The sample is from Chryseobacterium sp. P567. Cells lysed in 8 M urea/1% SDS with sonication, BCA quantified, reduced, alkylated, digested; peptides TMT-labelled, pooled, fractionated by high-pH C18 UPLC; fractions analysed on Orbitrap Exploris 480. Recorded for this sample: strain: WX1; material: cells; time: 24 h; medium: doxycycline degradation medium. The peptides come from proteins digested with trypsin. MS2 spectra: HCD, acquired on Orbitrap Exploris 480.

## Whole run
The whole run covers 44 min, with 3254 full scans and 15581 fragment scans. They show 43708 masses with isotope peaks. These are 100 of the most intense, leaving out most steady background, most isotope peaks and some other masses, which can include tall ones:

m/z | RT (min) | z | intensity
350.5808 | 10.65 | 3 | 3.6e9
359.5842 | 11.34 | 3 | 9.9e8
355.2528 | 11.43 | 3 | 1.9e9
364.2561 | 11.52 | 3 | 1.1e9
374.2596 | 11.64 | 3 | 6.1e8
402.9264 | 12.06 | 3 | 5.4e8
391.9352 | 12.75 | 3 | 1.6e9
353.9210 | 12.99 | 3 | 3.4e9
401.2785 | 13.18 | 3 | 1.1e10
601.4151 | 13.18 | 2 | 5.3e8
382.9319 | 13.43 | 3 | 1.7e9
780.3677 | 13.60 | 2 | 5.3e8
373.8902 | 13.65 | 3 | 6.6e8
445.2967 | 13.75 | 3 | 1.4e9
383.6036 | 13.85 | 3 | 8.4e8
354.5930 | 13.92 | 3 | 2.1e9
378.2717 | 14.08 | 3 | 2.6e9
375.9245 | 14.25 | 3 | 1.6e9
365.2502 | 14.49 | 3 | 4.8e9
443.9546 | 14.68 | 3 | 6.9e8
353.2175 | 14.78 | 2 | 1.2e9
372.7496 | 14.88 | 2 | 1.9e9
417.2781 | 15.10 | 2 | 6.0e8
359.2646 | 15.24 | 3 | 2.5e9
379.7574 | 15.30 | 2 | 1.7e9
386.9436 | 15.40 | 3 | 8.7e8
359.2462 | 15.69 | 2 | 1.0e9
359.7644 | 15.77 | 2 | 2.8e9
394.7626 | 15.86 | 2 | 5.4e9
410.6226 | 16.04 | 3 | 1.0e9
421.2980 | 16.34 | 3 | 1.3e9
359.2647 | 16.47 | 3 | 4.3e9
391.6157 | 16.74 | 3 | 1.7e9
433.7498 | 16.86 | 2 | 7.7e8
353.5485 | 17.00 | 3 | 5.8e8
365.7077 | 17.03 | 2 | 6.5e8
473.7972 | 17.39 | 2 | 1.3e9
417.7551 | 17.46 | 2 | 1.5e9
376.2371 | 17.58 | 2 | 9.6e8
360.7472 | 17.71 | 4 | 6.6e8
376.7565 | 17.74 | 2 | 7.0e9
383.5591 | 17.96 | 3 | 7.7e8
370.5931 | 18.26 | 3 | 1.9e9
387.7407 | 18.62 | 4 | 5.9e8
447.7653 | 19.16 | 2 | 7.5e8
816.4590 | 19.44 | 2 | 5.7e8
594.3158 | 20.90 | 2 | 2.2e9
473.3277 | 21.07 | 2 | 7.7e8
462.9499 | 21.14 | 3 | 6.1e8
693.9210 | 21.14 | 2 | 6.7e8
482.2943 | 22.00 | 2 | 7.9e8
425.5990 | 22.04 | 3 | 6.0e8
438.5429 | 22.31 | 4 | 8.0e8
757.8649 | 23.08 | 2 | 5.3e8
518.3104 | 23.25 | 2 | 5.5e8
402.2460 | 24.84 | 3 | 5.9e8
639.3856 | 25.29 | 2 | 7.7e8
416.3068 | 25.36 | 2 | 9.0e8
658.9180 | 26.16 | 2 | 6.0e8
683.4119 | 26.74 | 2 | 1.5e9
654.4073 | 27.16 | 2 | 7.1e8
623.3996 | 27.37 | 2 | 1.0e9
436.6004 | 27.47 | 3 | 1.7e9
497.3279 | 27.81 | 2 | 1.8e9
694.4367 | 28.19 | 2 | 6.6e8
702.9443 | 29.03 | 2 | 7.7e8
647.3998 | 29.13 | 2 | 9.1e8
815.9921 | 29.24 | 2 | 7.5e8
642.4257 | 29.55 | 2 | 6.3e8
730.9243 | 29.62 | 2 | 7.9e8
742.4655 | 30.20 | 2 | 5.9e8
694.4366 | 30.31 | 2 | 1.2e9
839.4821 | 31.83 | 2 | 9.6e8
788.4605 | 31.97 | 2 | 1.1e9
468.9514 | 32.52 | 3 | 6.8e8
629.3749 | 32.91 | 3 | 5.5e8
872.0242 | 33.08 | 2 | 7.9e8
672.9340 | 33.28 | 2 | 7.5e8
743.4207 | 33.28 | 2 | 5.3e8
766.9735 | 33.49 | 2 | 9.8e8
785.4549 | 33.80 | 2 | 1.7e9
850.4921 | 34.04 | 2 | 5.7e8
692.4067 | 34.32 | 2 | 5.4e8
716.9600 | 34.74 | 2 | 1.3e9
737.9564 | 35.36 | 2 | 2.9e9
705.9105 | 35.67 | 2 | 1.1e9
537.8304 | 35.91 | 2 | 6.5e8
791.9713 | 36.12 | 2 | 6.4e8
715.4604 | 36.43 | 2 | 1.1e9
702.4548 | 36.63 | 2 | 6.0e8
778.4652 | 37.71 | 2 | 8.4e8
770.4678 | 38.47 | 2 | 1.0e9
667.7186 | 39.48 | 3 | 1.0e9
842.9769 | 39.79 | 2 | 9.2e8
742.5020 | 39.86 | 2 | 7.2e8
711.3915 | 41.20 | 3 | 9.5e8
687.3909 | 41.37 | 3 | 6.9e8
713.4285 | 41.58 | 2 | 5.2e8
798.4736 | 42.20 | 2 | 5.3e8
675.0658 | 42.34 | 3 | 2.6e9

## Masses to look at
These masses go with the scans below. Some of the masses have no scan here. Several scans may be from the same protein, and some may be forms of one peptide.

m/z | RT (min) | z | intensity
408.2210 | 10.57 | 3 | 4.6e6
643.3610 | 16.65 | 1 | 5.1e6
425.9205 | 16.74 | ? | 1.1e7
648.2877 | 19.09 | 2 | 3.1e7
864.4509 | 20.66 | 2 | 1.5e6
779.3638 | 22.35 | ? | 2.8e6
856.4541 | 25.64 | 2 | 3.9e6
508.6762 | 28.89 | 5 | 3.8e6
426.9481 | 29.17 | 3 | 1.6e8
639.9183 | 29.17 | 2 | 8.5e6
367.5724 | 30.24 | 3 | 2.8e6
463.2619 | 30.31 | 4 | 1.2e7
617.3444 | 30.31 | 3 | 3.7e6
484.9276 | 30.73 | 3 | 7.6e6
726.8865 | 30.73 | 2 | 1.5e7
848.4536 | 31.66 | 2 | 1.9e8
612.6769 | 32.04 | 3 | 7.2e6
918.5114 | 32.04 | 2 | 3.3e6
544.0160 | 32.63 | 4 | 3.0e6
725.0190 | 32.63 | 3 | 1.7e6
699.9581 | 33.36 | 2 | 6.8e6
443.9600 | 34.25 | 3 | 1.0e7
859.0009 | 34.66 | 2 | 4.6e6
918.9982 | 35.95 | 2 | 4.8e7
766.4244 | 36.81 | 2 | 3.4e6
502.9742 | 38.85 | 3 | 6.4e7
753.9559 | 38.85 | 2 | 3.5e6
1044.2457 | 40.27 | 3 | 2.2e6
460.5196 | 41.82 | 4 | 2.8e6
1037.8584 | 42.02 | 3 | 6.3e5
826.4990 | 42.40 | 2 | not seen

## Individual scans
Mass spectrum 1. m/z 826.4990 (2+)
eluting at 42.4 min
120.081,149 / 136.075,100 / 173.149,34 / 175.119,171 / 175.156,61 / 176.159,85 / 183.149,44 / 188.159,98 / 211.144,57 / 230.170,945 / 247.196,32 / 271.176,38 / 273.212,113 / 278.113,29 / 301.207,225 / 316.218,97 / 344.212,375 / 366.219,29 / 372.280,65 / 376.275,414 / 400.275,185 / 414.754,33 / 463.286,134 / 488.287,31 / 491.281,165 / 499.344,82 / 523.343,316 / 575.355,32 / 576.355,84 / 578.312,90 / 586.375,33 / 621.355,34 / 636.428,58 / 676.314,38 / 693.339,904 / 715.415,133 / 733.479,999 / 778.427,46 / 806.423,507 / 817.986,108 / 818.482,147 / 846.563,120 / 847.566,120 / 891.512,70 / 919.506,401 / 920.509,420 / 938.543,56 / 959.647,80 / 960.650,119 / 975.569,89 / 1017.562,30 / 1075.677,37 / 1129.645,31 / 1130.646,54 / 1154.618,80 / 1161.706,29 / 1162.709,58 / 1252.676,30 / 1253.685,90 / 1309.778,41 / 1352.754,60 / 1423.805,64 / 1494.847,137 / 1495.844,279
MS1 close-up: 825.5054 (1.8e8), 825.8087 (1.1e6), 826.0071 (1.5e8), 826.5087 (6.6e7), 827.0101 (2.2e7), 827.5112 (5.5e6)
Explained peaks: {"y(1) +K[TMT6plex]": 376.275, "y(2) +F": 523.343, "y(3) +L": 636.428, "y(4) +P": 733.479, "y(5) +L": 846.563, "y(6) +L": 959.647, "y(8) +SD": 1161.706, "b(1) +[TMT6plex]-N": 344.212, "b(2) +F": 491.281, "b(3) +S": 578.312, "b(4) +D": 693.339, "b(5) +L": 806.423, "b(6) +L": 919.506, "b(8) +PL": 1129.645, "b(4)-NH3": 676.314, "a(1)": 316.218, "a(2)": 463.286, "a(5)": 778.427, "a(6)": 891.512, "p-NH3 2+": 817.986, "int(LP-CO)": 183.149, "int(LP)": 211.144, "immonium F": 120.081, "tag ion": 230.170, "p-NH3 2+ 13C": 818.482, "y(5) 13C": 847.566, "b(6) 13C": 920.509}
Putative IDs: {"[TMT6plex]-NFSDLLPLFK[TMT6plex]": "highly likely"}

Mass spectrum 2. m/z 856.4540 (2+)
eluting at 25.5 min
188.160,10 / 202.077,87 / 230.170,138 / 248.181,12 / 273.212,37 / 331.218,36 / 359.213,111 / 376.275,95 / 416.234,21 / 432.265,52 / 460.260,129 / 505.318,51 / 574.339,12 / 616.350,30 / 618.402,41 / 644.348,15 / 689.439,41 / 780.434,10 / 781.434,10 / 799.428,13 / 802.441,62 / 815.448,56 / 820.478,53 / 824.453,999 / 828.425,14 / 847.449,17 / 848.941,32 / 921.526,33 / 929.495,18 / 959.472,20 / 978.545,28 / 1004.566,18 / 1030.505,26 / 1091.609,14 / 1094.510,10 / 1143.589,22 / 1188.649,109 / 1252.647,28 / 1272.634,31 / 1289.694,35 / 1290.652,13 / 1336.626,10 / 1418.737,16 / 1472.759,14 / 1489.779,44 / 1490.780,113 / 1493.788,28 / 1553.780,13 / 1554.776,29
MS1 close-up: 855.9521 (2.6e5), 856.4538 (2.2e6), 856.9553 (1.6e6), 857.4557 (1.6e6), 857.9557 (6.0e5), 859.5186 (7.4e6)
Explained peaks: {"y(1) +K[TMT6plex]": 376.275, "y(2) +E": 505.318, "y(3) +L": 618.402, "y(4) +A": 689.439, "y(5) +M": 820.478, "y(6) +T": 921.526, "y(9) +PSM[Oxidation]": 1252.647, "b(1) +[TMT6plex]-E": 359.213, "b(2) +T": 460.260, "b(4) +PS": 644.348, "b(8)": 1094.510, "b(10) +LE": 1336.626, "y(7)-CH4SO": 1004.566, "y(9)-CH4SO": 1188.649, "y(10)-CH4SO": 1289.694, "b(6)-CH4SO": 828.425, "b(7)-CH4SO": 959.472, "b(8)-CH4SO": 1030.505, "b(9)-CH4SO": 1143.589, "b(10)-CH4SO": 1272.634, "a(1)": 331.218, "a(2)": 432.265, "a(4)": 616.350, "p-CH4SO 2+": 824.453, "p-H2O 2+": 847.449, "tag ion": 230.170}
Putative IDs: {"[TMT6plex]-ETPSM[Oxidation]TMALEK[TMT6plex]": "almost certain"}

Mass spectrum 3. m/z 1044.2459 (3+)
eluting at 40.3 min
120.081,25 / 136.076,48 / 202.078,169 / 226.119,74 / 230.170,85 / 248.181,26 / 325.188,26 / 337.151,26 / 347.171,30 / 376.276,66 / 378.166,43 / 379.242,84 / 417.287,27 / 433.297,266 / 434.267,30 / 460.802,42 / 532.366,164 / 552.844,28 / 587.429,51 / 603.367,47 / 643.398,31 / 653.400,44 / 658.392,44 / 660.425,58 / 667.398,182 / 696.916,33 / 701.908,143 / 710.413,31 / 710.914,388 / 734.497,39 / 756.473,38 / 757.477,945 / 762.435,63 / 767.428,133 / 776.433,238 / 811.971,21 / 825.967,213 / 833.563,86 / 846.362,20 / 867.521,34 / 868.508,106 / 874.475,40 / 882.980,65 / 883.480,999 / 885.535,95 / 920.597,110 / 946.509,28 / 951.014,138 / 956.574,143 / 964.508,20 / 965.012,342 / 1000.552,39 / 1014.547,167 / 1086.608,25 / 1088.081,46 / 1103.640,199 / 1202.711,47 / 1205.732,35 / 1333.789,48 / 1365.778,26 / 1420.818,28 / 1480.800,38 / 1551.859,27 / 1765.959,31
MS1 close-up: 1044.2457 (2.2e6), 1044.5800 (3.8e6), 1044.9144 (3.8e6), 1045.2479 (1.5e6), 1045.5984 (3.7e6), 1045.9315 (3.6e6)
Explained peaks: {"y(1) +K[TMT6plex]": 376.276, "y(2) +G": 433.297, "y(3) +V": 532.366, "y(4) +Q": 660.425, "y(5) +P": 757.477, "y(5) 2+": 379.242, "y(6) +Q": 885.535, "y(7) +A": 956.574, "y(8) +F": 1103.640, "y(9) +V": 1202.711, "y(10) +Y": 1365.778, "y(11) +D": 1480.800, "b(1) +[TMT6plex]-K[TMT6plex]": 587.429, "b(2) +F": 734.497, "b(3) +V": 833.563, "b(3) 2+": 417.287, "b(4) +S": 920.597, "b(4) 2+": 460.802, "b(6) 2+ +PS": 552.844, "b(7) +T": 1205.732, "b(7) 2+": 603.367, "b(8) +Q": 1333.789, "b(8) 2+": 667.398, "b(9) +S": 1420.818, "b(9) 2+": 710.914, "b(10) +M": 1551.859, "b(10) 2+": 776.433, "b(11) 2+ +V": 825.967, "b(12) +D": 1765.959, "b(12) 2+": 883.480, "b(13) 2+ +Y": 965.012, "b(14) 2+ +V": 1014.547, "b(15) 2+ +F": 1088.081, "y(4)-NH3": 643.398, "y(6)-NH3": 868.508, "y(8)-NH3": 1086.608, "b(8)-H2O 2+": 658.392, "b(9)-H2O 2+": 701.908, "b(10)-H2O 2+": 767.428, "b(12)-H2O 2+": 874.475, "int(QP)": 226.119, "int(PQV)": 325.188, "int(FAQ)": 347.171, "int(VDY)": 378.166, "immonium F": 120.081, "immonium Y": 136.076, "tag ion": 230.170}
Putative IDs: {"[TMT6plex]-K[TMT6plex]FVSPSTQSMVDYVFAQPQVGK[TMT6plex]": "almost certain"}

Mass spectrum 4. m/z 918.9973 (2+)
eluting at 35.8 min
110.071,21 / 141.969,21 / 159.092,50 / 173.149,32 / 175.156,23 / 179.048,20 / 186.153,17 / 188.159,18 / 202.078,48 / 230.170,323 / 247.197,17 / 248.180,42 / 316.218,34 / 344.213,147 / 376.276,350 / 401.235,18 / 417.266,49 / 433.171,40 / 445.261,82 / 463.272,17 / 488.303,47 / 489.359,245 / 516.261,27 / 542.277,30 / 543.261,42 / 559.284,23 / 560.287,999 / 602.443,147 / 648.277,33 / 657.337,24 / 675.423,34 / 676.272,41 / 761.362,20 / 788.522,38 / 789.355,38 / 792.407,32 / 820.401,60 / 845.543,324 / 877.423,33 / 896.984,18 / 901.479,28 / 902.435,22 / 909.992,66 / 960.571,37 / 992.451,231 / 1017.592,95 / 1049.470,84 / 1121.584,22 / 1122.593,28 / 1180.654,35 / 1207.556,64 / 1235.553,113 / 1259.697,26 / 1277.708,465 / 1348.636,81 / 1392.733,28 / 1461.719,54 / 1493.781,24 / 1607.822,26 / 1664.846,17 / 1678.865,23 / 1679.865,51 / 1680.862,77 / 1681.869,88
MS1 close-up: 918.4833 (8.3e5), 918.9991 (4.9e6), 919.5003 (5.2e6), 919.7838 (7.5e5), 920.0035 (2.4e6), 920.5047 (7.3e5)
Explained peaks: {"y(1) +K[TMT6plex]": 376.276, "y(2) +I": 489.359, "y(3) +I": 602.443, "y(4) +W": 788.522, "y(5) +G": 845.543, "y(6) +D": 960.571, "y(7) +G": 1017.592, "y(8) +Y": 1180.654, "y(9) +P": 1277.708, "y(10) +D": 1392.733, "y(11) +T": 1493.781, "b(1) +[TMT6plex]-N": 344.213, "b(2) +T": 445.261, "b(3) +D": 560.287, "b(4) +P": 657.337, "b(5) +Y": 820.401, "b(6) +G": 877.423, "b(7) +D": 992.451, "b(8) +G": 1049.470, "b(9) +W": 1235.553, "b(10) +I": 1348.636, "b(11) +I": 1461.719, "y(9)-H2O": 1259.697, "b(3)-H2O": 542.277, "b(3)-NH3": 543.261, "a(1)": 316.218, "a(2)": 417.266, "a(5)": 792.407, "a(9)": 1207.556, "p-H2O 2+": 909.992, "int(DPYG)": 433.171, "int(PYGDGW)": 676.272, "immonium W": 159.092, "tag ion": 230.170}
Putative IDs: {"[TMT6plex]-NTDPYGDGWIIK[TMT6plex]": "almost certain"}

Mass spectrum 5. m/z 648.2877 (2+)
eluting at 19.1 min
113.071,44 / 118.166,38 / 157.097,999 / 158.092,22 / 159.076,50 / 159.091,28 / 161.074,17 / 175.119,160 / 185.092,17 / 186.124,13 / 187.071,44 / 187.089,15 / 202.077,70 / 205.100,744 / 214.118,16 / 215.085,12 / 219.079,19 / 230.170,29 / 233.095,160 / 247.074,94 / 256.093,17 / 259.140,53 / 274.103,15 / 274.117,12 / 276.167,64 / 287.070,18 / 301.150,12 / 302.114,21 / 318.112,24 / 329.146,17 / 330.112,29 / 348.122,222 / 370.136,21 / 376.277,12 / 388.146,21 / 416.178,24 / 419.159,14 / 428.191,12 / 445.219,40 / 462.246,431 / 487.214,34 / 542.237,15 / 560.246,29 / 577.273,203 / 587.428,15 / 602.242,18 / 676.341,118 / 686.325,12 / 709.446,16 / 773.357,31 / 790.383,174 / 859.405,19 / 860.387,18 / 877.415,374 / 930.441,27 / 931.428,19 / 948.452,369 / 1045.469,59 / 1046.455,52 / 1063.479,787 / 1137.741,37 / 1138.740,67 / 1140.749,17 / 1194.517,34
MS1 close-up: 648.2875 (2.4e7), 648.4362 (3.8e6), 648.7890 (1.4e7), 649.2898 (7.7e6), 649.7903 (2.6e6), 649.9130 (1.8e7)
Explained peaks: {"y(1) +R": 175.119, "y(2) +T": 276.167, "y(3) +W": 462.246, "y(4) +D": 577.273, "y(5) +V": 676.341, "y(6) +N": 790.383, "y(7) +S": 877.415, "y(8) +A": 948.452, "y(9) +D": 1063.479, "y(10) +M": 1194.517, "b(2) +TM": 233.095, "b(3) +D": 348.122, "b(4) +A": 419.159, "y(1)-NH3": 158.092, "y(2)-NH3": 259.140, "y(3)-NH3": 445.219, "y(4)-NH3": 560.246, "y(6)-NH3": 773.357, "y(7)-H2O": 859.405, "y(7)-NH3": 860.387, "y(8)-H2O": 930.441, "y(8)-NH3": 931.428, "y(9)-H2O": 1045.469, "y(9)-NH3": 1046.455, "b(2)-H2O": 215.085, "b(3)-H2O": 330.112, "a(2)": 205.100, "int(AS)": 159.076, "int(NV-CO)": 186.124, "int(DA)": 187.071, "int(NV)": 214.118, "int(MD-CO)": 219.079, "int(MD)": 247.074, "int(DAS-H2O)": 256.093, "int(DAS)": 274.103, "int(DW-CO)": 274.117, "int(SNV)": 301.150, "int(DW)": 302.114, "int(MDA)": 318.112, "int(NVD)": 329.146, "int(DASN)": 388.146, "int(SNVD)": 416.178, "immonium W": 159.091}
Putative IDs: {"TMDASNVDWTR": "almost certain"}

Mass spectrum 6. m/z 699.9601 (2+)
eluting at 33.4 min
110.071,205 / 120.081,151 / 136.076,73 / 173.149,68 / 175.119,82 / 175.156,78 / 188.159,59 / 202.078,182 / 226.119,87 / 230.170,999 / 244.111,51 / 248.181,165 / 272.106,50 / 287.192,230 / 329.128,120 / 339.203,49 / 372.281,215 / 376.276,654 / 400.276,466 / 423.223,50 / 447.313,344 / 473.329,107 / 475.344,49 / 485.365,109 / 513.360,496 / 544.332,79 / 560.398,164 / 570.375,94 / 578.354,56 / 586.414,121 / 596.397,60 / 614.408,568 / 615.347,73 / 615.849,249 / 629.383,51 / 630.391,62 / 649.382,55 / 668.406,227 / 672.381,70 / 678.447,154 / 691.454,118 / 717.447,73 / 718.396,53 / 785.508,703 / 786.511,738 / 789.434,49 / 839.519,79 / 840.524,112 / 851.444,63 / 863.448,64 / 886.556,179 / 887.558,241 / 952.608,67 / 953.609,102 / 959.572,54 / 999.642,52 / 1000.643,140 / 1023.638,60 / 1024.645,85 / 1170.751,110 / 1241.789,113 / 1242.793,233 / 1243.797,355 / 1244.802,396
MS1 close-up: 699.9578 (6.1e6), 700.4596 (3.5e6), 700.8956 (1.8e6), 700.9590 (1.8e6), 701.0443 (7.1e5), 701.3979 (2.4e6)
Explained peaks: {"y(1) +K[TMT6plex]": 376.276, "y(2) +A": 447.313, "y(3) +L": 560.398, "y(5) +PQ": 785.508, "y(6) +T": 886.556, "y(7) +L": 999.642, "b(1) +[TMT6plex]-G": 287.192, "b(2) +L": 400.276, "b(3) +L": 513.360, "b(4) +T": 614.408, "b(6) +PQ": 839.519, "b(7) +L": 952.608, "b(8) +A": 1023.638, "b(4)-H2O": 596.397, "a(2)": 372.281, "a(3)": 485.365, "a(4)": 586.414, "int(PQL)": 339.203, "tag ion": 230.170}
Putative IDs: {"[TMT6plex]-GLLTPQLAK[TMT6plex]": "highly likely"}

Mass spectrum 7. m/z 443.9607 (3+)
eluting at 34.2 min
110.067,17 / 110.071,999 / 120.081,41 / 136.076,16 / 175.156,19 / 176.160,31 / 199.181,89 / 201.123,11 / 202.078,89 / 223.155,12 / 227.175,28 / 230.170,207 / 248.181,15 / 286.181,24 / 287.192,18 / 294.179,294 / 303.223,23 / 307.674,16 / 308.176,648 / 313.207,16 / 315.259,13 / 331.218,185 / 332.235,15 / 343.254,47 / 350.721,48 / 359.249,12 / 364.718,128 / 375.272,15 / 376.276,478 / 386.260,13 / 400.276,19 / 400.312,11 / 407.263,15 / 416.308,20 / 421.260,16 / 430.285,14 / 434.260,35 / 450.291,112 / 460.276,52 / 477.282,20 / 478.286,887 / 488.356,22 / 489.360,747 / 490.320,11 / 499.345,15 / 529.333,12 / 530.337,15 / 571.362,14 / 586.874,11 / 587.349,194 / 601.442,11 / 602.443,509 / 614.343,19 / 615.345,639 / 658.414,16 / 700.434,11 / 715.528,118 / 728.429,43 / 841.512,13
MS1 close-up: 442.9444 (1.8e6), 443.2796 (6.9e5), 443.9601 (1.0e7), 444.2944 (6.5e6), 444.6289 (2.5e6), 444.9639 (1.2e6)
Explained peaks: {"y(1) +K[TMT6plex]": 376.276, "y(2) +L": 489.360, "y(3) +L": 602.443, "y(4) +L": 715.528, "b(1) +[TMT6plex]-T": 331.218, "b(2) +F": 478.286, "b(3) +H": 615.345, "b(3) 2+": 308.176, "b(4) +L": 728.429, "b(4) 2+": 364.718, "b(5) +L": 841.512, "b(5) 2+": 421.260, "y(1)-NH3": 359.249, "b(2)-H2O": 460.276, "a(1)": 303.223, "a(2)": 450.291, "a(3)": 587.349, "a(4)": 700.434, "int(LL-CO)": 199.181, "int(LL)": 227.175, "immonium H": 110.071, "immonium F": 120.081, "tag ion": 230.170}
Putative IDs: {"[TMT6plex]-TFHLLLK[TMT6plex]": "almost certain"}

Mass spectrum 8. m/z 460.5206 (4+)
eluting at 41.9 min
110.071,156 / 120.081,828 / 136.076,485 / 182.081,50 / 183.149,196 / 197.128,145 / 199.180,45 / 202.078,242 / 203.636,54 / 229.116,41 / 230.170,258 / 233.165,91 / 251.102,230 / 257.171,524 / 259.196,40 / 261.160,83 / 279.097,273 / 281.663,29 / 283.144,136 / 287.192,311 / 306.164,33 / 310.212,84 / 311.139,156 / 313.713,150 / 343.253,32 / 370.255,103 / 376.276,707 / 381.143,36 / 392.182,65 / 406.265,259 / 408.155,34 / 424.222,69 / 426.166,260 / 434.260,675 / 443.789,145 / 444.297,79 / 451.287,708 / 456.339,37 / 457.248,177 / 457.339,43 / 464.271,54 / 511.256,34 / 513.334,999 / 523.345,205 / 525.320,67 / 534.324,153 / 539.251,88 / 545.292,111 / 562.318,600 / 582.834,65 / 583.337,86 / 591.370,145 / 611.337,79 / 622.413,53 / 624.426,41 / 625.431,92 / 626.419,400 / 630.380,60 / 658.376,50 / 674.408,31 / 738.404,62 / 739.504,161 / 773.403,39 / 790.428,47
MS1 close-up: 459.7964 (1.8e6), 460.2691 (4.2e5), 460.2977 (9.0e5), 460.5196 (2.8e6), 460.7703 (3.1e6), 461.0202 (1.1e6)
Explained peaks: {"y(1) +K[TMT6plex]": 376.276, "y(2) +H": 513.334, "y(2) 2+": 257.171, "y(3) +I": 626.419, "y(3) 2+": 313.713, "y(4) +L": 739.504, "y(4) 2+": 370.255, "y(5) 2+ +F": 443.789, "y(6) 2+ +Y": 525.320, "y(7) 2+ +D": 582.834, "b(1) +[TMT6plex]-G": 287.192, "b(2) +F": 434.260, "b(3) +Q": 562.318, "b(5) +LD": 790.428, "b(3)-NH3": 545.292, "b(4)-NH3": 658.376, "b(5)-NH3": 773.403, "a(1)": 259.196, "a(2)": 406.265, "a(3)": 534.324, "int(FL-CO)": 233.165, "int(DY-CO)": 251.102, "int(FL)": 261.160, "int(DY)": 279.097, "int(YF-CO)": 283.144, "int(YF)": 311.139, "int(LDY)": 392.182, "int(YFL)": 424.222, "int(DYF)": 426.166, "int(LDYF)": 539.251, "immonium H": 110.071, "immonium F": 120.081, "immonium Y": 136.076, "tag ion": 230.170, "y(7) 2+ 13C": 583.337}
Putative IDs: {"[TMT6plex]-GFQLDYFLIHK[TMT6plex]": "almost certain"}

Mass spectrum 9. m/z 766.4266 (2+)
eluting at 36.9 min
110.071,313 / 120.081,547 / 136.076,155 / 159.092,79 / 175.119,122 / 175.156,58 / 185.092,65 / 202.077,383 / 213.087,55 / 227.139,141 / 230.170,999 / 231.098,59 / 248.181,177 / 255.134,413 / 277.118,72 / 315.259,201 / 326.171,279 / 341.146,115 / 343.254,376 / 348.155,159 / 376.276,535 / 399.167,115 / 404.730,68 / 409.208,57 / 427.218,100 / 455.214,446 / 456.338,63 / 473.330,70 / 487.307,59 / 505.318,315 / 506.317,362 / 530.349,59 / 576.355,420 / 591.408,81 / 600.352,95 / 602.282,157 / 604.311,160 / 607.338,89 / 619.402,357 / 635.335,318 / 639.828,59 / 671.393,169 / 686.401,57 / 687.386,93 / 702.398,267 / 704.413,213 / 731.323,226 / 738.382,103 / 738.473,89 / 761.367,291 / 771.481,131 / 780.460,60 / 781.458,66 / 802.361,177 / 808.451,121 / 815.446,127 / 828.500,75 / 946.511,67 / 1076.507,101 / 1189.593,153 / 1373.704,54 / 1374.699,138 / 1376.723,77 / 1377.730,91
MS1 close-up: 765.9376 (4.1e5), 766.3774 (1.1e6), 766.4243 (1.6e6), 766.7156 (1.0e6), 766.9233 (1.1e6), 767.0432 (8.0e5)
Explained peaks: {"y(1) +R": 175.119, "y(7)": 761.367, "y(10) +SLD": 1076.507, "y(11) +I": 1189.593, "b(1) +[TMT6plex]-I": 343.254, "b(2) +I": 456.338, "b(5) +SLD": 771.481, "b(6) +G": 828.500, "a(1)": 315.259, "immonium W": 159.092, "tag ion": 230.170}
Putative IDs: {"[TMT6plex]-IISLDGWAGSQR": "more likely than not"}

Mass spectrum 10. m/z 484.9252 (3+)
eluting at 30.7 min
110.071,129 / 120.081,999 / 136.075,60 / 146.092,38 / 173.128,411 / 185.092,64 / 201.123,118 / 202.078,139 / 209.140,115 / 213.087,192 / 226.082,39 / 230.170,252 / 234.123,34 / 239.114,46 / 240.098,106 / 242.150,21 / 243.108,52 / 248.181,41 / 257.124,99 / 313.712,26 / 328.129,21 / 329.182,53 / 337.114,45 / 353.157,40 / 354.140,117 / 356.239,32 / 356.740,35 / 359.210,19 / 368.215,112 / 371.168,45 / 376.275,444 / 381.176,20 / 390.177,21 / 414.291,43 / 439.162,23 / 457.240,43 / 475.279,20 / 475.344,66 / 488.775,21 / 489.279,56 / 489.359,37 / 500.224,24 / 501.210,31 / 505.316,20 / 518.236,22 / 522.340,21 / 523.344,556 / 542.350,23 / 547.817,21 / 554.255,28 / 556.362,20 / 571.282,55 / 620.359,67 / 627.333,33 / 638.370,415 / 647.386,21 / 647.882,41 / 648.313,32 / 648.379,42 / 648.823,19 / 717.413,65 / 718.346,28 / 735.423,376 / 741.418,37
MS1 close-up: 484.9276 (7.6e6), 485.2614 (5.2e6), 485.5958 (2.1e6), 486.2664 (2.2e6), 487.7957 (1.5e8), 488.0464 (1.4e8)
Explained peaks: {"y(1) +K[TMT6plex]": 376.275, "y(2) +F": 523.344, "y(3) +D": 638.370, "y(4) +P": 735.423, "y(4) 2+": 368.215, "b(2) +SL": 201.123, "b(3) +Q": 329.182, "b(4) +Q": 457.240, "b(5) +N": 571.282, "b(6) +F": 718.346, "y(3)-H2O": 620.359, "y(4)-H2O": 717.413, "y(4)-H2O 2+": 359.210, "b(5)-NH3": 554.255, "a(2)": 173.128, "int(PD-CO)": 185.092, "int(PD)": 213.087, "int(LQ)": 242.150, "int(QN)": 243.108, "int(QQ)": 257.124, "int(QQN)": 371.168, "int(QNF)": 390.177, "int(QQNF)": 518.236, "immonium F": 120.081, "tag ion": 230.170}
Putative IDs: {"SLQQNFPDFK[TMT6plex]": "almost certain"}

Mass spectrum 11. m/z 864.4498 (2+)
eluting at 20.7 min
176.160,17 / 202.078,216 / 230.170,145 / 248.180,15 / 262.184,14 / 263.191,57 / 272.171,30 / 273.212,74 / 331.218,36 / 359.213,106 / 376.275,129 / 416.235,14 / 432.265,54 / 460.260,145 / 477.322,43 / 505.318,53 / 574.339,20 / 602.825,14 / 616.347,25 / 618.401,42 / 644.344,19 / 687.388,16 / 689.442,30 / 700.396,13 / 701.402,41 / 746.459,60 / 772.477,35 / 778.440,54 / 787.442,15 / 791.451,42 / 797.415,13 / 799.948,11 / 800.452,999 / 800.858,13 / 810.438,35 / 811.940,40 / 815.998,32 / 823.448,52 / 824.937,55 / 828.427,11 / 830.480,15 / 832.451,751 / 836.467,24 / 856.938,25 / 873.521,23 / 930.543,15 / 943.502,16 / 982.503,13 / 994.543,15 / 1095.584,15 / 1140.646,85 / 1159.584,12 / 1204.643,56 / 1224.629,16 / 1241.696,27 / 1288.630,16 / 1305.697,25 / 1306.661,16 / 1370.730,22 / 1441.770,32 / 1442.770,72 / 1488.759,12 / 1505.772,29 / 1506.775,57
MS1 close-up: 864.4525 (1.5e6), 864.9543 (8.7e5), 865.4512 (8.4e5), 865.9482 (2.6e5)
Relative to scan 2, this peptide measures about 15.99 Da heavier. Recurring here: that scan's b(1), b(2), b(4), y(1), y(2), y(3) and y(4). Moved by the same mass: that scan's y(5) to 836.467.
Explained peaks: {"y(1) +K[TMT6plex]": 376.275, "y(2) +E": 505.318, "y(3) +L": 618.401, "y(4) +A": 689.442, "y(5) +M[Oxidation]": 836.467, "b(1) +[TMT6plex]-E": 359.213, "b(2) +T": 460.260, "b(4) +PS": 644.344, "y(5)-CH4SO": 772.477, "y(6)-CH4SO": 873.521, "y(9)-CH4SO": 1204.643, "y(10)-CH4SO": 1305.697, "b(6)-CH4SO": 828.427, "b(9)-CH4SO": 1159.584, "b(10)-CH4SO": 1288.630, "a(1)": 331.218, "a(2)": 432.265, "a(4)": 616.347, "p-CH4SO 2+": 832.451, "tag ion": 230.170}
Putative IDs: {"[TMT6plex]-ETPSM[Oxidation]TM[Oxidation]ALEK[TMT6plex]": "almost certain"}

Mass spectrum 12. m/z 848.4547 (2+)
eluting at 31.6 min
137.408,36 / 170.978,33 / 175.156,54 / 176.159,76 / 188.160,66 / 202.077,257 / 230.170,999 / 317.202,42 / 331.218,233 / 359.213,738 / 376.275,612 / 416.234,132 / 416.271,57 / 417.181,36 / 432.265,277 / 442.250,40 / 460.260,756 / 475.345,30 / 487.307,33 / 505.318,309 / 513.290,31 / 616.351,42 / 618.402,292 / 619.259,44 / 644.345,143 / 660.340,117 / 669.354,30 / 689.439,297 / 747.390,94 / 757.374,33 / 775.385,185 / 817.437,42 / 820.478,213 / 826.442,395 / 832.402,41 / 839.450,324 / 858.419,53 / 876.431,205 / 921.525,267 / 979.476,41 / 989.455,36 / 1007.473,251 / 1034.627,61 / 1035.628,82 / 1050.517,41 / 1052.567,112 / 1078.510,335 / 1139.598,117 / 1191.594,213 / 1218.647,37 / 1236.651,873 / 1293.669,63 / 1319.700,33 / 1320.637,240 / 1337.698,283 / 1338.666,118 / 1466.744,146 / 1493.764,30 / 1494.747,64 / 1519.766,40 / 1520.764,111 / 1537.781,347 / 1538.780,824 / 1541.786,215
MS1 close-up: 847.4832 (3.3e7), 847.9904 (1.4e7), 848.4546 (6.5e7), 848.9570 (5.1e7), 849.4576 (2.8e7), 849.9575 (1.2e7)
Relative to scan 2, the neutral mass is about 16.00 Da lighter. The peaks in common include scan 2's b(2), b(4), y(1), y(2), y(3), y(4), y(5) and y(6). Shifted by that mass: scan 2's b(8) to 1078.510, b(10) to 1320.637, y(9) to 1236.651.
Explained peaks: {"y(1) +K[TMT6plex]": 376.275, "y(2) +E": 505.318, "y(3) +L": 618.402, "y(4) +A": 689.439, "y(5) +M": 820.478, "y(6) +T": 921.525, "y(7) +M": 1052.567, "y(8) +S": 1139.598, "y(9) +P": 1236.651, "y(10) +T": 1337.698, "y(10) 2+": 669.354, "b(1) +[TMT6plex]-E": 359.213, "b(2) +T": 460.260, "b(4) +PS": 644.345, "b(5) +M": 775.385, "b(6) +T": 876.431, "b(7) +M": 1007.473, "b(8) +A": 1078.510, "b(9) +L": 1191.594, "b(10) +E": 1320.637, "y(2)-H2O": 487.307, "y(9)-H2O": 1218.647, "y(10)-H2O": 1319.700, "b(2)-H2O": 442.250, "b(5)-H2O": 757.374, "b(6)-H2O": 858.419, "b(7)-H2O": 989.455, "a(1)": 331.218, "a(2)": 432.265, "a(4)": 616.351, "a(5)": 747.390, "a(7)": 979.476, "a(8)": 1050.517, "p-H2O 2+": 839.450, "int(TPSM)": 417.181, "int(PSMTMA)": 619.259, "tag ion": 230.170}
Putative IDs: {"[TMT6plex]-ETPSMTMALEK[TMT6plex]": "almost certain"}

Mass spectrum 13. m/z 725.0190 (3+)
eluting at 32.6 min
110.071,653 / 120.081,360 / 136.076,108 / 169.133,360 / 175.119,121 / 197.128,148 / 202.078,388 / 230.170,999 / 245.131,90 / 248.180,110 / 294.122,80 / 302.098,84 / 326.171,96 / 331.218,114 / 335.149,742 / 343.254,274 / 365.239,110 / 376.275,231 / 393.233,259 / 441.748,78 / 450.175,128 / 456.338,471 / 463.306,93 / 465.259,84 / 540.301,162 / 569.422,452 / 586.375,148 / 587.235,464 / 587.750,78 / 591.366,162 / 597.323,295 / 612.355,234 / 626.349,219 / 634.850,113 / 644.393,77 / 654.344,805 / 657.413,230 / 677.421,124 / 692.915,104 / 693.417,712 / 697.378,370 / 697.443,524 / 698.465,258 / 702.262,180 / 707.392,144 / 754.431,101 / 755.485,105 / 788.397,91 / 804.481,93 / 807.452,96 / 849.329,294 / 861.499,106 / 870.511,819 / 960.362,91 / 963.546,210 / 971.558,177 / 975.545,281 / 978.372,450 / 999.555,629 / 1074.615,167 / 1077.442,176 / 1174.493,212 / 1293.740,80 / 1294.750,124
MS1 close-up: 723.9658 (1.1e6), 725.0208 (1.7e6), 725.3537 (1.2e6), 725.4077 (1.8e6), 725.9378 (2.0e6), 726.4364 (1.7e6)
Explained peaks: {"y(1) +R": 175.119, "y(2) +C[Carbamidomethyl]": 335.149, "y(3) +D": 450.175, "y(4) +H": 587.235, "y(4) 2+": 294.122, "y(5) +D": 702.262, "y(6) +F": 849.329, "y(7) +E": 978.372, "y(8) +V": 1077.442, "y(9) +P": 1174.493, "y(9) 2+": 587.750, "b(1) +[TMT6plex]-L": 343.254, "b(2) +I": 456.338, "b(3) +I": 569.422, "b(4) +E": 698.465, "b(5) +G": 755.485, "b(6) +D": 870.511, "b(7) +E": 999.555, "y(7)-H2O": 960.362, "a(7)": 971.558, "int(PV-CO)": 169.133, "int(PV)": 197.128, "int(EGD)": 302.098, "int(EPV)": 326.171, "immonium H": 110.071, "immonium F": 120.081, "tag ion": 230.170}
Putative IDs: {"[TMT6plex]-LIIEGDEPVEFDHDC[Carbamidomethyl]R": "almost certain"}

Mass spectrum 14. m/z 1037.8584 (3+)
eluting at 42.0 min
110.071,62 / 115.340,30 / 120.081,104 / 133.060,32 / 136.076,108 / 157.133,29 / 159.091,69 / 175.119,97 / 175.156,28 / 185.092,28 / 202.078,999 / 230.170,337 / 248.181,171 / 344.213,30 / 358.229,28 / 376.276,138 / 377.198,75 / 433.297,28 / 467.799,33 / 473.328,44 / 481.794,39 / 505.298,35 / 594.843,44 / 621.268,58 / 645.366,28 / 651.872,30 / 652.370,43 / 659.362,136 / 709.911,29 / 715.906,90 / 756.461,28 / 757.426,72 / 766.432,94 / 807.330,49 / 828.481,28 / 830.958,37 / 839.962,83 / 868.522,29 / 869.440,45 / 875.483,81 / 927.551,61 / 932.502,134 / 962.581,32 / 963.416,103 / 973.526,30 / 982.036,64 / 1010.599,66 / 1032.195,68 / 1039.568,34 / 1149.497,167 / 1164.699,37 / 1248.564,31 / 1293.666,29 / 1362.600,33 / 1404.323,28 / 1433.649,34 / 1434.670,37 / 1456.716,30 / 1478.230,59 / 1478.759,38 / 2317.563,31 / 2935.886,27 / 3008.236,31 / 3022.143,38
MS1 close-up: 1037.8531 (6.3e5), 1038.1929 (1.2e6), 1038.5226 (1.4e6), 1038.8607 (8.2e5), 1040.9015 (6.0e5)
Explained peaks: {"y(1) +R": 175.119, "y(3) +MA": 377.198, "y(5) +ED": 621.268, "y(7) +AD": 807.330, "y(9) +GV": 963.416, "y(10) +W": 1149.497, "y(11) +V": 1248.564, "y(12) +N": 1362.600, "y(13) +A": 1433.649, "b(1) +[TMT6plex]-N": 344.213, "b(4) +NFK[TMT6plex]": 962.581, "b(4) 2+": 481.794, "b(6) 2+ +PE": 594.843, "b(7) 2+ +E": 659.362, "b(8) 2+ +I": 715.906, "b(9) 2+ +T": 766.432, "b(10) 2+ +F": 839.962, "b(11) 2+ +A": 875.483, "b(12) 2+ +N": 932.502, "b(13) 2+ +V": 982.036, "b(9)-H2O 2+": 757.426, "b(10)-H2O 2+": 830.958, "b(13)-NH3 2+": 973.526, "immonium F": 120.081, "immonium W": 159.091, "tag ion": 230.170}
Putative IDs: {"[TMT6plex]-NNFK[TMT6plex]PEEITFANVWGVADEDMAR": "almost certain"}

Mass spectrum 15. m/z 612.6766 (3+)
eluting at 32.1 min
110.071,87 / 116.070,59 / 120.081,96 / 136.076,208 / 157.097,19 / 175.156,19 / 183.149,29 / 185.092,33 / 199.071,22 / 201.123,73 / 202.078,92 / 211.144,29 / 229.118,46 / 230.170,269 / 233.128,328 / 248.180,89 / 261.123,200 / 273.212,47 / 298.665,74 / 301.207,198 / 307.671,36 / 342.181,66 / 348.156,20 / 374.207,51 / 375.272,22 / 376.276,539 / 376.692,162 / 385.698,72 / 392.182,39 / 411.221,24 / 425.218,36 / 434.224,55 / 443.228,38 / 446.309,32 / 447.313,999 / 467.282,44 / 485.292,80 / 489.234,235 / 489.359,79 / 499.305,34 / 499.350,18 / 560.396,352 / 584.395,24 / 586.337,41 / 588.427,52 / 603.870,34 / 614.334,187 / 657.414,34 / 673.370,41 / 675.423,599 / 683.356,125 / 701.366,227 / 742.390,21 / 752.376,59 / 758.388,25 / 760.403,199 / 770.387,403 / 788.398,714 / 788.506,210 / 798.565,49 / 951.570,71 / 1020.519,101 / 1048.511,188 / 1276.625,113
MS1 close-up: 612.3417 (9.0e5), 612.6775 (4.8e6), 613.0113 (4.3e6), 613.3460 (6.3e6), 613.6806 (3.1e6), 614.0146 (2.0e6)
Explained peaks: {"y(1) +K[TMT6plex]": 376.276, "y(2) +A": 447.313, "y(3) +I": 560.396, "y(4) +D": 675.423, "y(5) +L": 788.506, "y(6) +Y": 951.570, "b(1) +[TMT6plex]-A": 301.207, "b(3) +PS": 485.292, "b(4) +E": 614.334, "b(5) +S": 701.366, "b(6) +S": 788.398, "b(8) +PY": 1048.511, "b(10) +LD": 1276.625, "y(4)-H2O": 657.414, "b(3)-H2O": 467.282, "b(5)-H2O": 683.356, "b(6)-H2O": 770.387, "a(1)": 273.212, "a(4)": 586.337, "a(5)": 673.370, "a(6)": 760.403, "a(8)": 1020.519, "int(PS-CO)": 157.097, "int(PS)": 185.092, "int(LD-CO)": 201.123, "int(LD)": 229.118, "int(PY-CO)": 233.128, "int(PY)": 261.123, "int(SPY)": 348.156, "int(PYL)": 374.207, "int(YLD)": 392.182, "int(PYLD)": 489.234, "immonium Y": 136.076, "tag ion": 230.170}
Putative IDs: {"[TMT6plex]-APSESSPYLDIAK[TMT6plex]": "almost certain"}

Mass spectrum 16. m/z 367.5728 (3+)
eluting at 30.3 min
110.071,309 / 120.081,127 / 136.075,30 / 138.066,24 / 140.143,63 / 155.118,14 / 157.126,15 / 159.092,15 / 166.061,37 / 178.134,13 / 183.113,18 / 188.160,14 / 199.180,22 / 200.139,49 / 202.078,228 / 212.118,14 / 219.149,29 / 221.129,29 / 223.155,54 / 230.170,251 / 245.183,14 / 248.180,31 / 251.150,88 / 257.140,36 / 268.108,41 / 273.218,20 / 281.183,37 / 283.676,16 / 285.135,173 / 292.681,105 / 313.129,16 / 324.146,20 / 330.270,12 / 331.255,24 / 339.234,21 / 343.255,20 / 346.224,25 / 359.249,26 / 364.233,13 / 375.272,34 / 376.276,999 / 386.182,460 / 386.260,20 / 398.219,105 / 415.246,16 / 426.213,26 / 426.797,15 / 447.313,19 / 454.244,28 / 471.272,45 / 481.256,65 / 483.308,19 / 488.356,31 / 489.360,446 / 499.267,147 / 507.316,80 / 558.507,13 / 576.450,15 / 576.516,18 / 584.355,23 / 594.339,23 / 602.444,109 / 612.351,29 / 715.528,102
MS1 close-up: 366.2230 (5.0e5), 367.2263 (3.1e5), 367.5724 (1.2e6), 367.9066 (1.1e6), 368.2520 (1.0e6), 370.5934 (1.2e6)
Against scan 7, this peptide measures about 229.16 Da lighter. Recurring here: scan 7's y(1), y(2), y(3) and y(4). Moved by the same mass: scan 7's b(3) to 386.182, b(4) to 499.267, b(5) to 612.351.
Explained peaks: {"y(1) +K[TMT6plex]": 376.276, "y(2) +L": 489.360, "y(2) 2+": 245.183, "y(3) +L": 602.444, "y(4) +L": 715.528, "y(5) 2+ +H": 426.797, "b(3) +TFH": 386.182, "b(4) +L": 499.267, "b(5) +L": 612.351, "y(1)-NH3": 359.249, "b(4)-H2O": 481.256, "b(5)-H2O": 594.339, "a(2)": 221.129, "a(4)": 471.272, "a(5)": 584.355, "int(HL-CO)": 223.155, "int(HL)": 251.150, "int(FH-CO)": 257.140, "int(FH)": 285.135, "int(HLL)": 364.233, "int(FHL)": 398.219, "immonium H": 110.071, "immonium F": 120.081, "tag ion": 230.170}
Putative IDs: {"TFHLLLK[TMT6plex]": "almost certain"}

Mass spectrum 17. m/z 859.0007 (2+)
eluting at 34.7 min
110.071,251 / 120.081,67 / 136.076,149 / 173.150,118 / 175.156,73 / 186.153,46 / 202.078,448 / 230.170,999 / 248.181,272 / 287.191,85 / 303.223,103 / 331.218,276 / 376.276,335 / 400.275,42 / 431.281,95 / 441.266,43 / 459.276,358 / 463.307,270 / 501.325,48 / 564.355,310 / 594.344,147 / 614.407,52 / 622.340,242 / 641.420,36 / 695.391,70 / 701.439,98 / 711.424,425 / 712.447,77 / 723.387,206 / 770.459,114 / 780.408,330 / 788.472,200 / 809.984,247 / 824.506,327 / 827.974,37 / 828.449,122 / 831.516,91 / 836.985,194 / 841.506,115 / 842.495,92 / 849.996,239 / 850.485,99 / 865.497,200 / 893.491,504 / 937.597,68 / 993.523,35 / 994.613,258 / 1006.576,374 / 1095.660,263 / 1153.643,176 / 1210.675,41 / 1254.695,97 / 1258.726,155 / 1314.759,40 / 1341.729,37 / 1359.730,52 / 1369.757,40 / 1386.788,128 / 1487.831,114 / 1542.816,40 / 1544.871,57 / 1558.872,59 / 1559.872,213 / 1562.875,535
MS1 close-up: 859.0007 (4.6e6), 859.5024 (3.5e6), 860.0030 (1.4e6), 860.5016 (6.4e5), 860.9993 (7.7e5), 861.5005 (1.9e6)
Explained peaks: {"y(1) +K[TMT6plex]": 376.276, "y(2) +S": 463.307, "y(3) +T": 564.355, "y(4) +F": 711.424, "y(5) +I": 824.506, "y(6) +I": 937.597, "y(7) +G": 994.613, "y(8) +T": 1095.660, "y(9) +Y": 1258.726, "y(10) +Q": 1386.788, "b(1) +[TMT6plex]-T": 331.218, "b(2) +Q": 459.276, "b(3) +Y": 622.340, "b(4) +T": 723.387, "b(5) +G": 780.408, "b(6) +I": 893.491, "b(7) +I": 1006.576, "b(8) +F": 1153.643, "b(9) +T": 1254.695, "b(10) +S": 1341.729, "y(10)-NH3": 1369.757, "b(2)-H2O": 441.266, "a(1)": 303.223, "a(2)": 431.281, "a(3)": 594.344, "a(4)": 695.391, "a(6)": 865.497, "p-H2O 2+": 849.996, "p-NH3 2+": 850.485, "immonium F": 120.081, "immonium Y": 136.076, "tag ion": 230.170}
Putative IDs: {"[TMT6plex]-TQYTGIIFTSK[TMT6plex]": "almost certain"}

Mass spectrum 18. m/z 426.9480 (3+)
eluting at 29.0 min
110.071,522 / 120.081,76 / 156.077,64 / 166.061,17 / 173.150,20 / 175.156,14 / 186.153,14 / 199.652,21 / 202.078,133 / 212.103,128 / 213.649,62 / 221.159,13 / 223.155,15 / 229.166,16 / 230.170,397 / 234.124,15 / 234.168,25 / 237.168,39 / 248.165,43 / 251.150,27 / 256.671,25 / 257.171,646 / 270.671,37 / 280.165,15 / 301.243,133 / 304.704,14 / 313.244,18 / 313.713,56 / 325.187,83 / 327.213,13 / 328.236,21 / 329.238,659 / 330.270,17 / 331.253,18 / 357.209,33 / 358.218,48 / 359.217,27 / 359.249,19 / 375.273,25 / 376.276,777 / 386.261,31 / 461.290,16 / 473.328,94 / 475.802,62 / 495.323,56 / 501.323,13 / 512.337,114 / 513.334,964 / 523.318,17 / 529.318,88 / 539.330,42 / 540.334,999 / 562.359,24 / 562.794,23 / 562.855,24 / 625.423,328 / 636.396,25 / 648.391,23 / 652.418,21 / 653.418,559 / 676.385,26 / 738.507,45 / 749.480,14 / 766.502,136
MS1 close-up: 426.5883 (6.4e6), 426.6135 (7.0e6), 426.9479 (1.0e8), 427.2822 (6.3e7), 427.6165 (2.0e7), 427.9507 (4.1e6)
Explained peaks: {"y(1) +K[TMT6plex]": 376.276, "y(2) +H": 513.334, "y(2) 2+": 257.171, "y(3) 2+ +L": 313.713, "y(6) 2+ +PNL": 475.802, "b(1) +[TMT6plex]-V": 329.238, "b(3) +PN": 540.334, "b(4) +L": 653.418, "b(5) +L": 766.502, "y(1)-NH3": 359.249, "y(2)-H2O": 495.323, "b(4)-NH3": 636.396, "b(5)-NH3": 749.480, "a(1)": 301.243, "a(3)": 512.337, "a(4)": 625.423, "a(5)": 738.507, "int(PN)": 212.103, "int(LH-CO)": 223.155, "int(LH)": 251.150, "int(PNL)": 325.187, "immonium H": 110.071, "tag ion": 230.170}
Putative IDs: {"[TMT6plex]-VPNLLHK[TMT6plex]": "highly likely"}

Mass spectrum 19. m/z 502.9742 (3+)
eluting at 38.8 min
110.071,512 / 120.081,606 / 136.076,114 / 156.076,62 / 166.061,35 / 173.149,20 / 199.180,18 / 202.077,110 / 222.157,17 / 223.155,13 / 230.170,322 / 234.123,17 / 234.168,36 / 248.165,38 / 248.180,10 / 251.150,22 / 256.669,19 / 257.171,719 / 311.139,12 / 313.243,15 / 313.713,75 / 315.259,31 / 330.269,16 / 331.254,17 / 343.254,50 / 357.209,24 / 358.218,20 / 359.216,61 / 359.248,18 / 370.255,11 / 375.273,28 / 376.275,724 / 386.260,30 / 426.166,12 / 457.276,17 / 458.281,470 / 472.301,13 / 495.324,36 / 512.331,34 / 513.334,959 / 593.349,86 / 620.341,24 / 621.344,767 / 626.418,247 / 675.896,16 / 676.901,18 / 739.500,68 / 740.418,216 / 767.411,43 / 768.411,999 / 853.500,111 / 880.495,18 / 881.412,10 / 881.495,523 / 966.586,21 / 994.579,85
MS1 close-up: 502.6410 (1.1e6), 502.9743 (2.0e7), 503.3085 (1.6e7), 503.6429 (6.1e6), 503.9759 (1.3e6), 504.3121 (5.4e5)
Relative to scan 8, the neutral mass is about 332.15 Da lighter. Recurring here: scan 8's y(1), y(2), y(2) 2+, y(3), y(3) 2+, y(4) and y(4) 2+. Shifted by that mass: that scan's b(5) to 458.281 (b(2) here).
Explained peaks: {"y(1) +K[TMT6plex]": 376.275, "y(2) +H": 513.334, "y(2) 2+": 257.171, "y(3) +I": 626.418, "y(3) 2+": 313.713, "y(4) +L": 739.500, "y(4) 2+": 370.255, "b(1) +[TMT6plex]-L": 343.254, "b(2) +D": 458.281, "b(3) +Y": 621.344, "b(4) +F": 768.411, "b(5) +L": 881.495, "b(6) +I": 994.579, "y(1)-NH3": 359.248, "y(2)-H2O": 495.324, "a(1)": 315.259, "a(3)": 593.349, "a(4)": 740.418, "a(5)": 853.500, "a(6)": 966.586, "int(IH-CO)": 223.155, "int(IH)": 251.150, "int(YF)": 311.139, "int(DYF)": 426.166, "immonium H": 110.071, "immonium F": 120.081, "immonium Y": 136.076, "tag ion": 230.170}
Putative IDs: {"[TMT6plex]-LDYFLIHK[TMT6plex]": "almost certain"}

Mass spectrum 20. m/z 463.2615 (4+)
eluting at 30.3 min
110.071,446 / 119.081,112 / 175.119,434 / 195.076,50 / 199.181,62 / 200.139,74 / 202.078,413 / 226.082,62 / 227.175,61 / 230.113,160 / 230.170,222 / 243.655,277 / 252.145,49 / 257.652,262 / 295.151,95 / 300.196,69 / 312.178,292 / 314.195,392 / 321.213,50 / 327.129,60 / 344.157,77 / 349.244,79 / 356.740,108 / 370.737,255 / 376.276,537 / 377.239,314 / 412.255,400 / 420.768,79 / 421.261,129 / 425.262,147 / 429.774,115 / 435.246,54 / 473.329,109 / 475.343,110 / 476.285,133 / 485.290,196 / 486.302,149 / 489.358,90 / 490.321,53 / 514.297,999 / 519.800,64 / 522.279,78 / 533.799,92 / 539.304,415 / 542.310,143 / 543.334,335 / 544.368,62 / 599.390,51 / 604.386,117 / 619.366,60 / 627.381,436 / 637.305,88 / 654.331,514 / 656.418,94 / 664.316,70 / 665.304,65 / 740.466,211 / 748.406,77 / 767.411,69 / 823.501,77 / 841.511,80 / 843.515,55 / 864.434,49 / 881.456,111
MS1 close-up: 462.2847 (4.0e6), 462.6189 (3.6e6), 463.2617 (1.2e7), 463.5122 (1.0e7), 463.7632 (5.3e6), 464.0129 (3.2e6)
Explained peaks: {"y(1) +R": 175.119, "y(2) +H": 312.178, "y(3) +L": 425.262, "y(4) +N": 539.304, "y(5) +D": 654.331, "y(6) +I": 767.411, "y(7) +N": 881.456, "b(1) +[TMT6plex]-F": 377.239, "b(2) +H": 514.297, "b(2) 2+": 257.652, "b(3) +L": 627.381, "b(3) 2+": 314.195, "b(4) +I": 740.466, "b(4) 2+": 370.737, "b(5) +T": 841.511, "b(5) 2+": 421.261, "b(6) 2+ +Q": 485.290, "b(7) 2+ +N": 542.310, "y(2)-NH3": 295.151, "y(4)-NH3": 522.279, "y(5)-NH3": 637.305, "y(7)-NH3": 864.434, "b(5)-H2O": 823.501, "b(5)-H2O 2+": 412.255, "b(6)-H2O 2+": 476.285, "b(7)-NH3 2+": 533.799, "a(1)": 349.244, "a(2)": 486.302, "a(3)": 599.390, "int(LI-CO)": 199.181, "int(LI)": 227.175, "int(TQ)": 230.113, "int(TQN)": 344.157, "immonium H": 110.071, "tag ion": 230.170}
Putative IDs: {"[TMT6plex]-FHLITQNIDNLHR": "almost certain"}

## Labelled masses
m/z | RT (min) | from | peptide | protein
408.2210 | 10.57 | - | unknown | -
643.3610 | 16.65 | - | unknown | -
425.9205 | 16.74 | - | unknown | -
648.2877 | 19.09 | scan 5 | TMDASNVDWTR | Uroporphyrinogen-III synthase (A0A411DUC1)
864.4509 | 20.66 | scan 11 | [TMT6plex]-ETPSM[Oxidation]TM[Oxidation]ALEK[TMT6plex] | Uroporphyrinogen-III synthase (A0A411DUC1)
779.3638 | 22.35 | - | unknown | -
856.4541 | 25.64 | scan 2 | [TMT6plex]-ETPSM[Oxidation]TMALEK[TMT6plex] | Uroporphyrinogen-III synthase (A0A411DUC1)
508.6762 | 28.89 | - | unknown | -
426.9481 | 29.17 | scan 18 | [TMT6plex]-VPNLLHK[TMT6plex] | GNAT family N-acetyltransferase (A0A411DMJ9)
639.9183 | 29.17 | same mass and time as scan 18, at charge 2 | [TMT6plex]-VPNLLHK[TMT6plex] | GNAT family N-acetyltransferase (A0A411DMJ9)
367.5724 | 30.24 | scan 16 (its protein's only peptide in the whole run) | TFHLLLK[TMT6plex] | Nucleotidyltransferase domain-containing protein (A0A411DQI8) (rests on one peptide)
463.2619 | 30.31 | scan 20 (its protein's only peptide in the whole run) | [TMT6plex]-FHLITQNIDNLHR | protein acetyllysine N-acetyltransferase (A0A411DJJ3) (rests on one peptide)
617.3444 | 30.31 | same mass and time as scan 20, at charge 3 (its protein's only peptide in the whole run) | [TMT6plex]-FHLITQNIDNLHR | protein acetyllysine N-acetyltransferase (A0A411DJJ3) (rests on one peptide)
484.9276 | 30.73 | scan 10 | SLQQNFPDFK[TMT6plex] | Uroporphyrinogen-III synthase (A0A411DUC1)
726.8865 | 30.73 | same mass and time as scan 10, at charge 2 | SLQQNFPDFK[TMT6plex] | Uroporphyrinogen-III synthase (A0A411DUC1)
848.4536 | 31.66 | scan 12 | [TMT6plex]-ETPSMTMALEK[TMT6plex] | Uroporphyrinogen-III synthase (A0A411DUC1)
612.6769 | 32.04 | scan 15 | [TMT6plex]-APSESSPYLDIAK[TMT6plex] | Uroporphyrinogen-III synthase (A0A411DUC1)
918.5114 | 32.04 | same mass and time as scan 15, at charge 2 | [TMT6plex]-APSESSPYLDIAK[TMT6plex] | Uroporphyrinogen-III synthase (A0A411DUC1)
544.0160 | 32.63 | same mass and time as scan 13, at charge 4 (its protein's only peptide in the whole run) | [TMT6plex]-LIIEGDEPVEFDHDC[Carbamidomethyl]R | Succinate dehydrogenase/fumarate reductase iron-sulfur subunit (A0A411DJE8) (rests on one peptide)
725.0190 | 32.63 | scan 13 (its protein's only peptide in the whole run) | [TMT6plex]-LIIEGDEPVEFDHDC[Carbamidomethyl]R | Succinate dehydrogenase/fumarate reductase iron-sulfur subunit (A0A411DJE8) (rests on one peptide)
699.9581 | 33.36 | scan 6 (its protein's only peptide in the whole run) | [TMT6plex]-GLLTPQLAK[TMT6plex] | CPBP family intramembrane metalloprotease (A0AAD1DW27) (rests on one peptide)
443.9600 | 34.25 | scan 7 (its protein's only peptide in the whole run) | [TMT6plex]-TFHLLLK[TMT6plex] | Nucleotidyltransferase domain-containing protein (A0A411DQI8) (rests on one peptide)
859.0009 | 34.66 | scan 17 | [TMT6plex]-TQYTGIIFTSK[TMT6plex] | Uroporphyrinogen-III synthase (A0A411DUC1)
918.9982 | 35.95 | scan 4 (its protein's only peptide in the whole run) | [TMT6plex]-NTDPYGDGWIIK[TMT6plex] | gcvH (rests on one peptide)
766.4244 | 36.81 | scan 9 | [TMT6plex]-IISLDGWAGSQR (uncertain) | DUF5110 domain-containing protein (A0A411DJ92), if the peptide is right
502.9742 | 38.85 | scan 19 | [TMT6plex]-LDYFLIHK[TMT6plex] | GNAT family N-acetyltransferase (A0A411DMJ9)
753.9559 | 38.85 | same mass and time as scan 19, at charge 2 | [TMT6plex]-LDYFLIHK[TMT6plex] | GNAT family N-acetyltransferase (A0A411DMJ9)
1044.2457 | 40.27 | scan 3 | [TMT6plex]-K[TMT6plex]FVSPSTQSMVDYVFAQPQVGK[TMT6plex] | GNAT family N-acetyltransferase (A0A411DMJ9)
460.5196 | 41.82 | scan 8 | [TMT6plex]-GFQLDYFLIHK[TMT6plex] | GNAT family N-acetyltransferase (A0A411DMJ9)
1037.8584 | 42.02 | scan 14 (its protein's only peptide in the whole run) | [TMT6plex]-NNFK[TMT6plex]PEEITFANVWGVADEDMAR | Alkaline phosphatase family protein (A0A411DU18) (rests on one peptide)
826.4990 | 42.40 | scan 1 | [TMT6plex]-NFSDLLPLFK[TMT6plex] | Uroporphyrinogen-III synthase (A0A411DUC1)

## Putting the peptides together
- Scans 1, 2, 5, 10, 11, 12, 15 and 17: 6 peptides of Uroporphyrinogen-III synthase (EU348_17745, A0A411DUC1, Chryseobacterium indologenes). These scans cover residues 12-24, 54-64, 115-124, 146-156, 188-197 and 229-239 of its 246 residues.
- Scans 3, 8, 18 and 19: 4 peptides of GNAT family N-acetyltransferase (EU348_10545, A0A411DMJ9, Chryseobacterium indologenes). These scans cover residues 195-205, 584-590 and 717-738 of its 802 residues.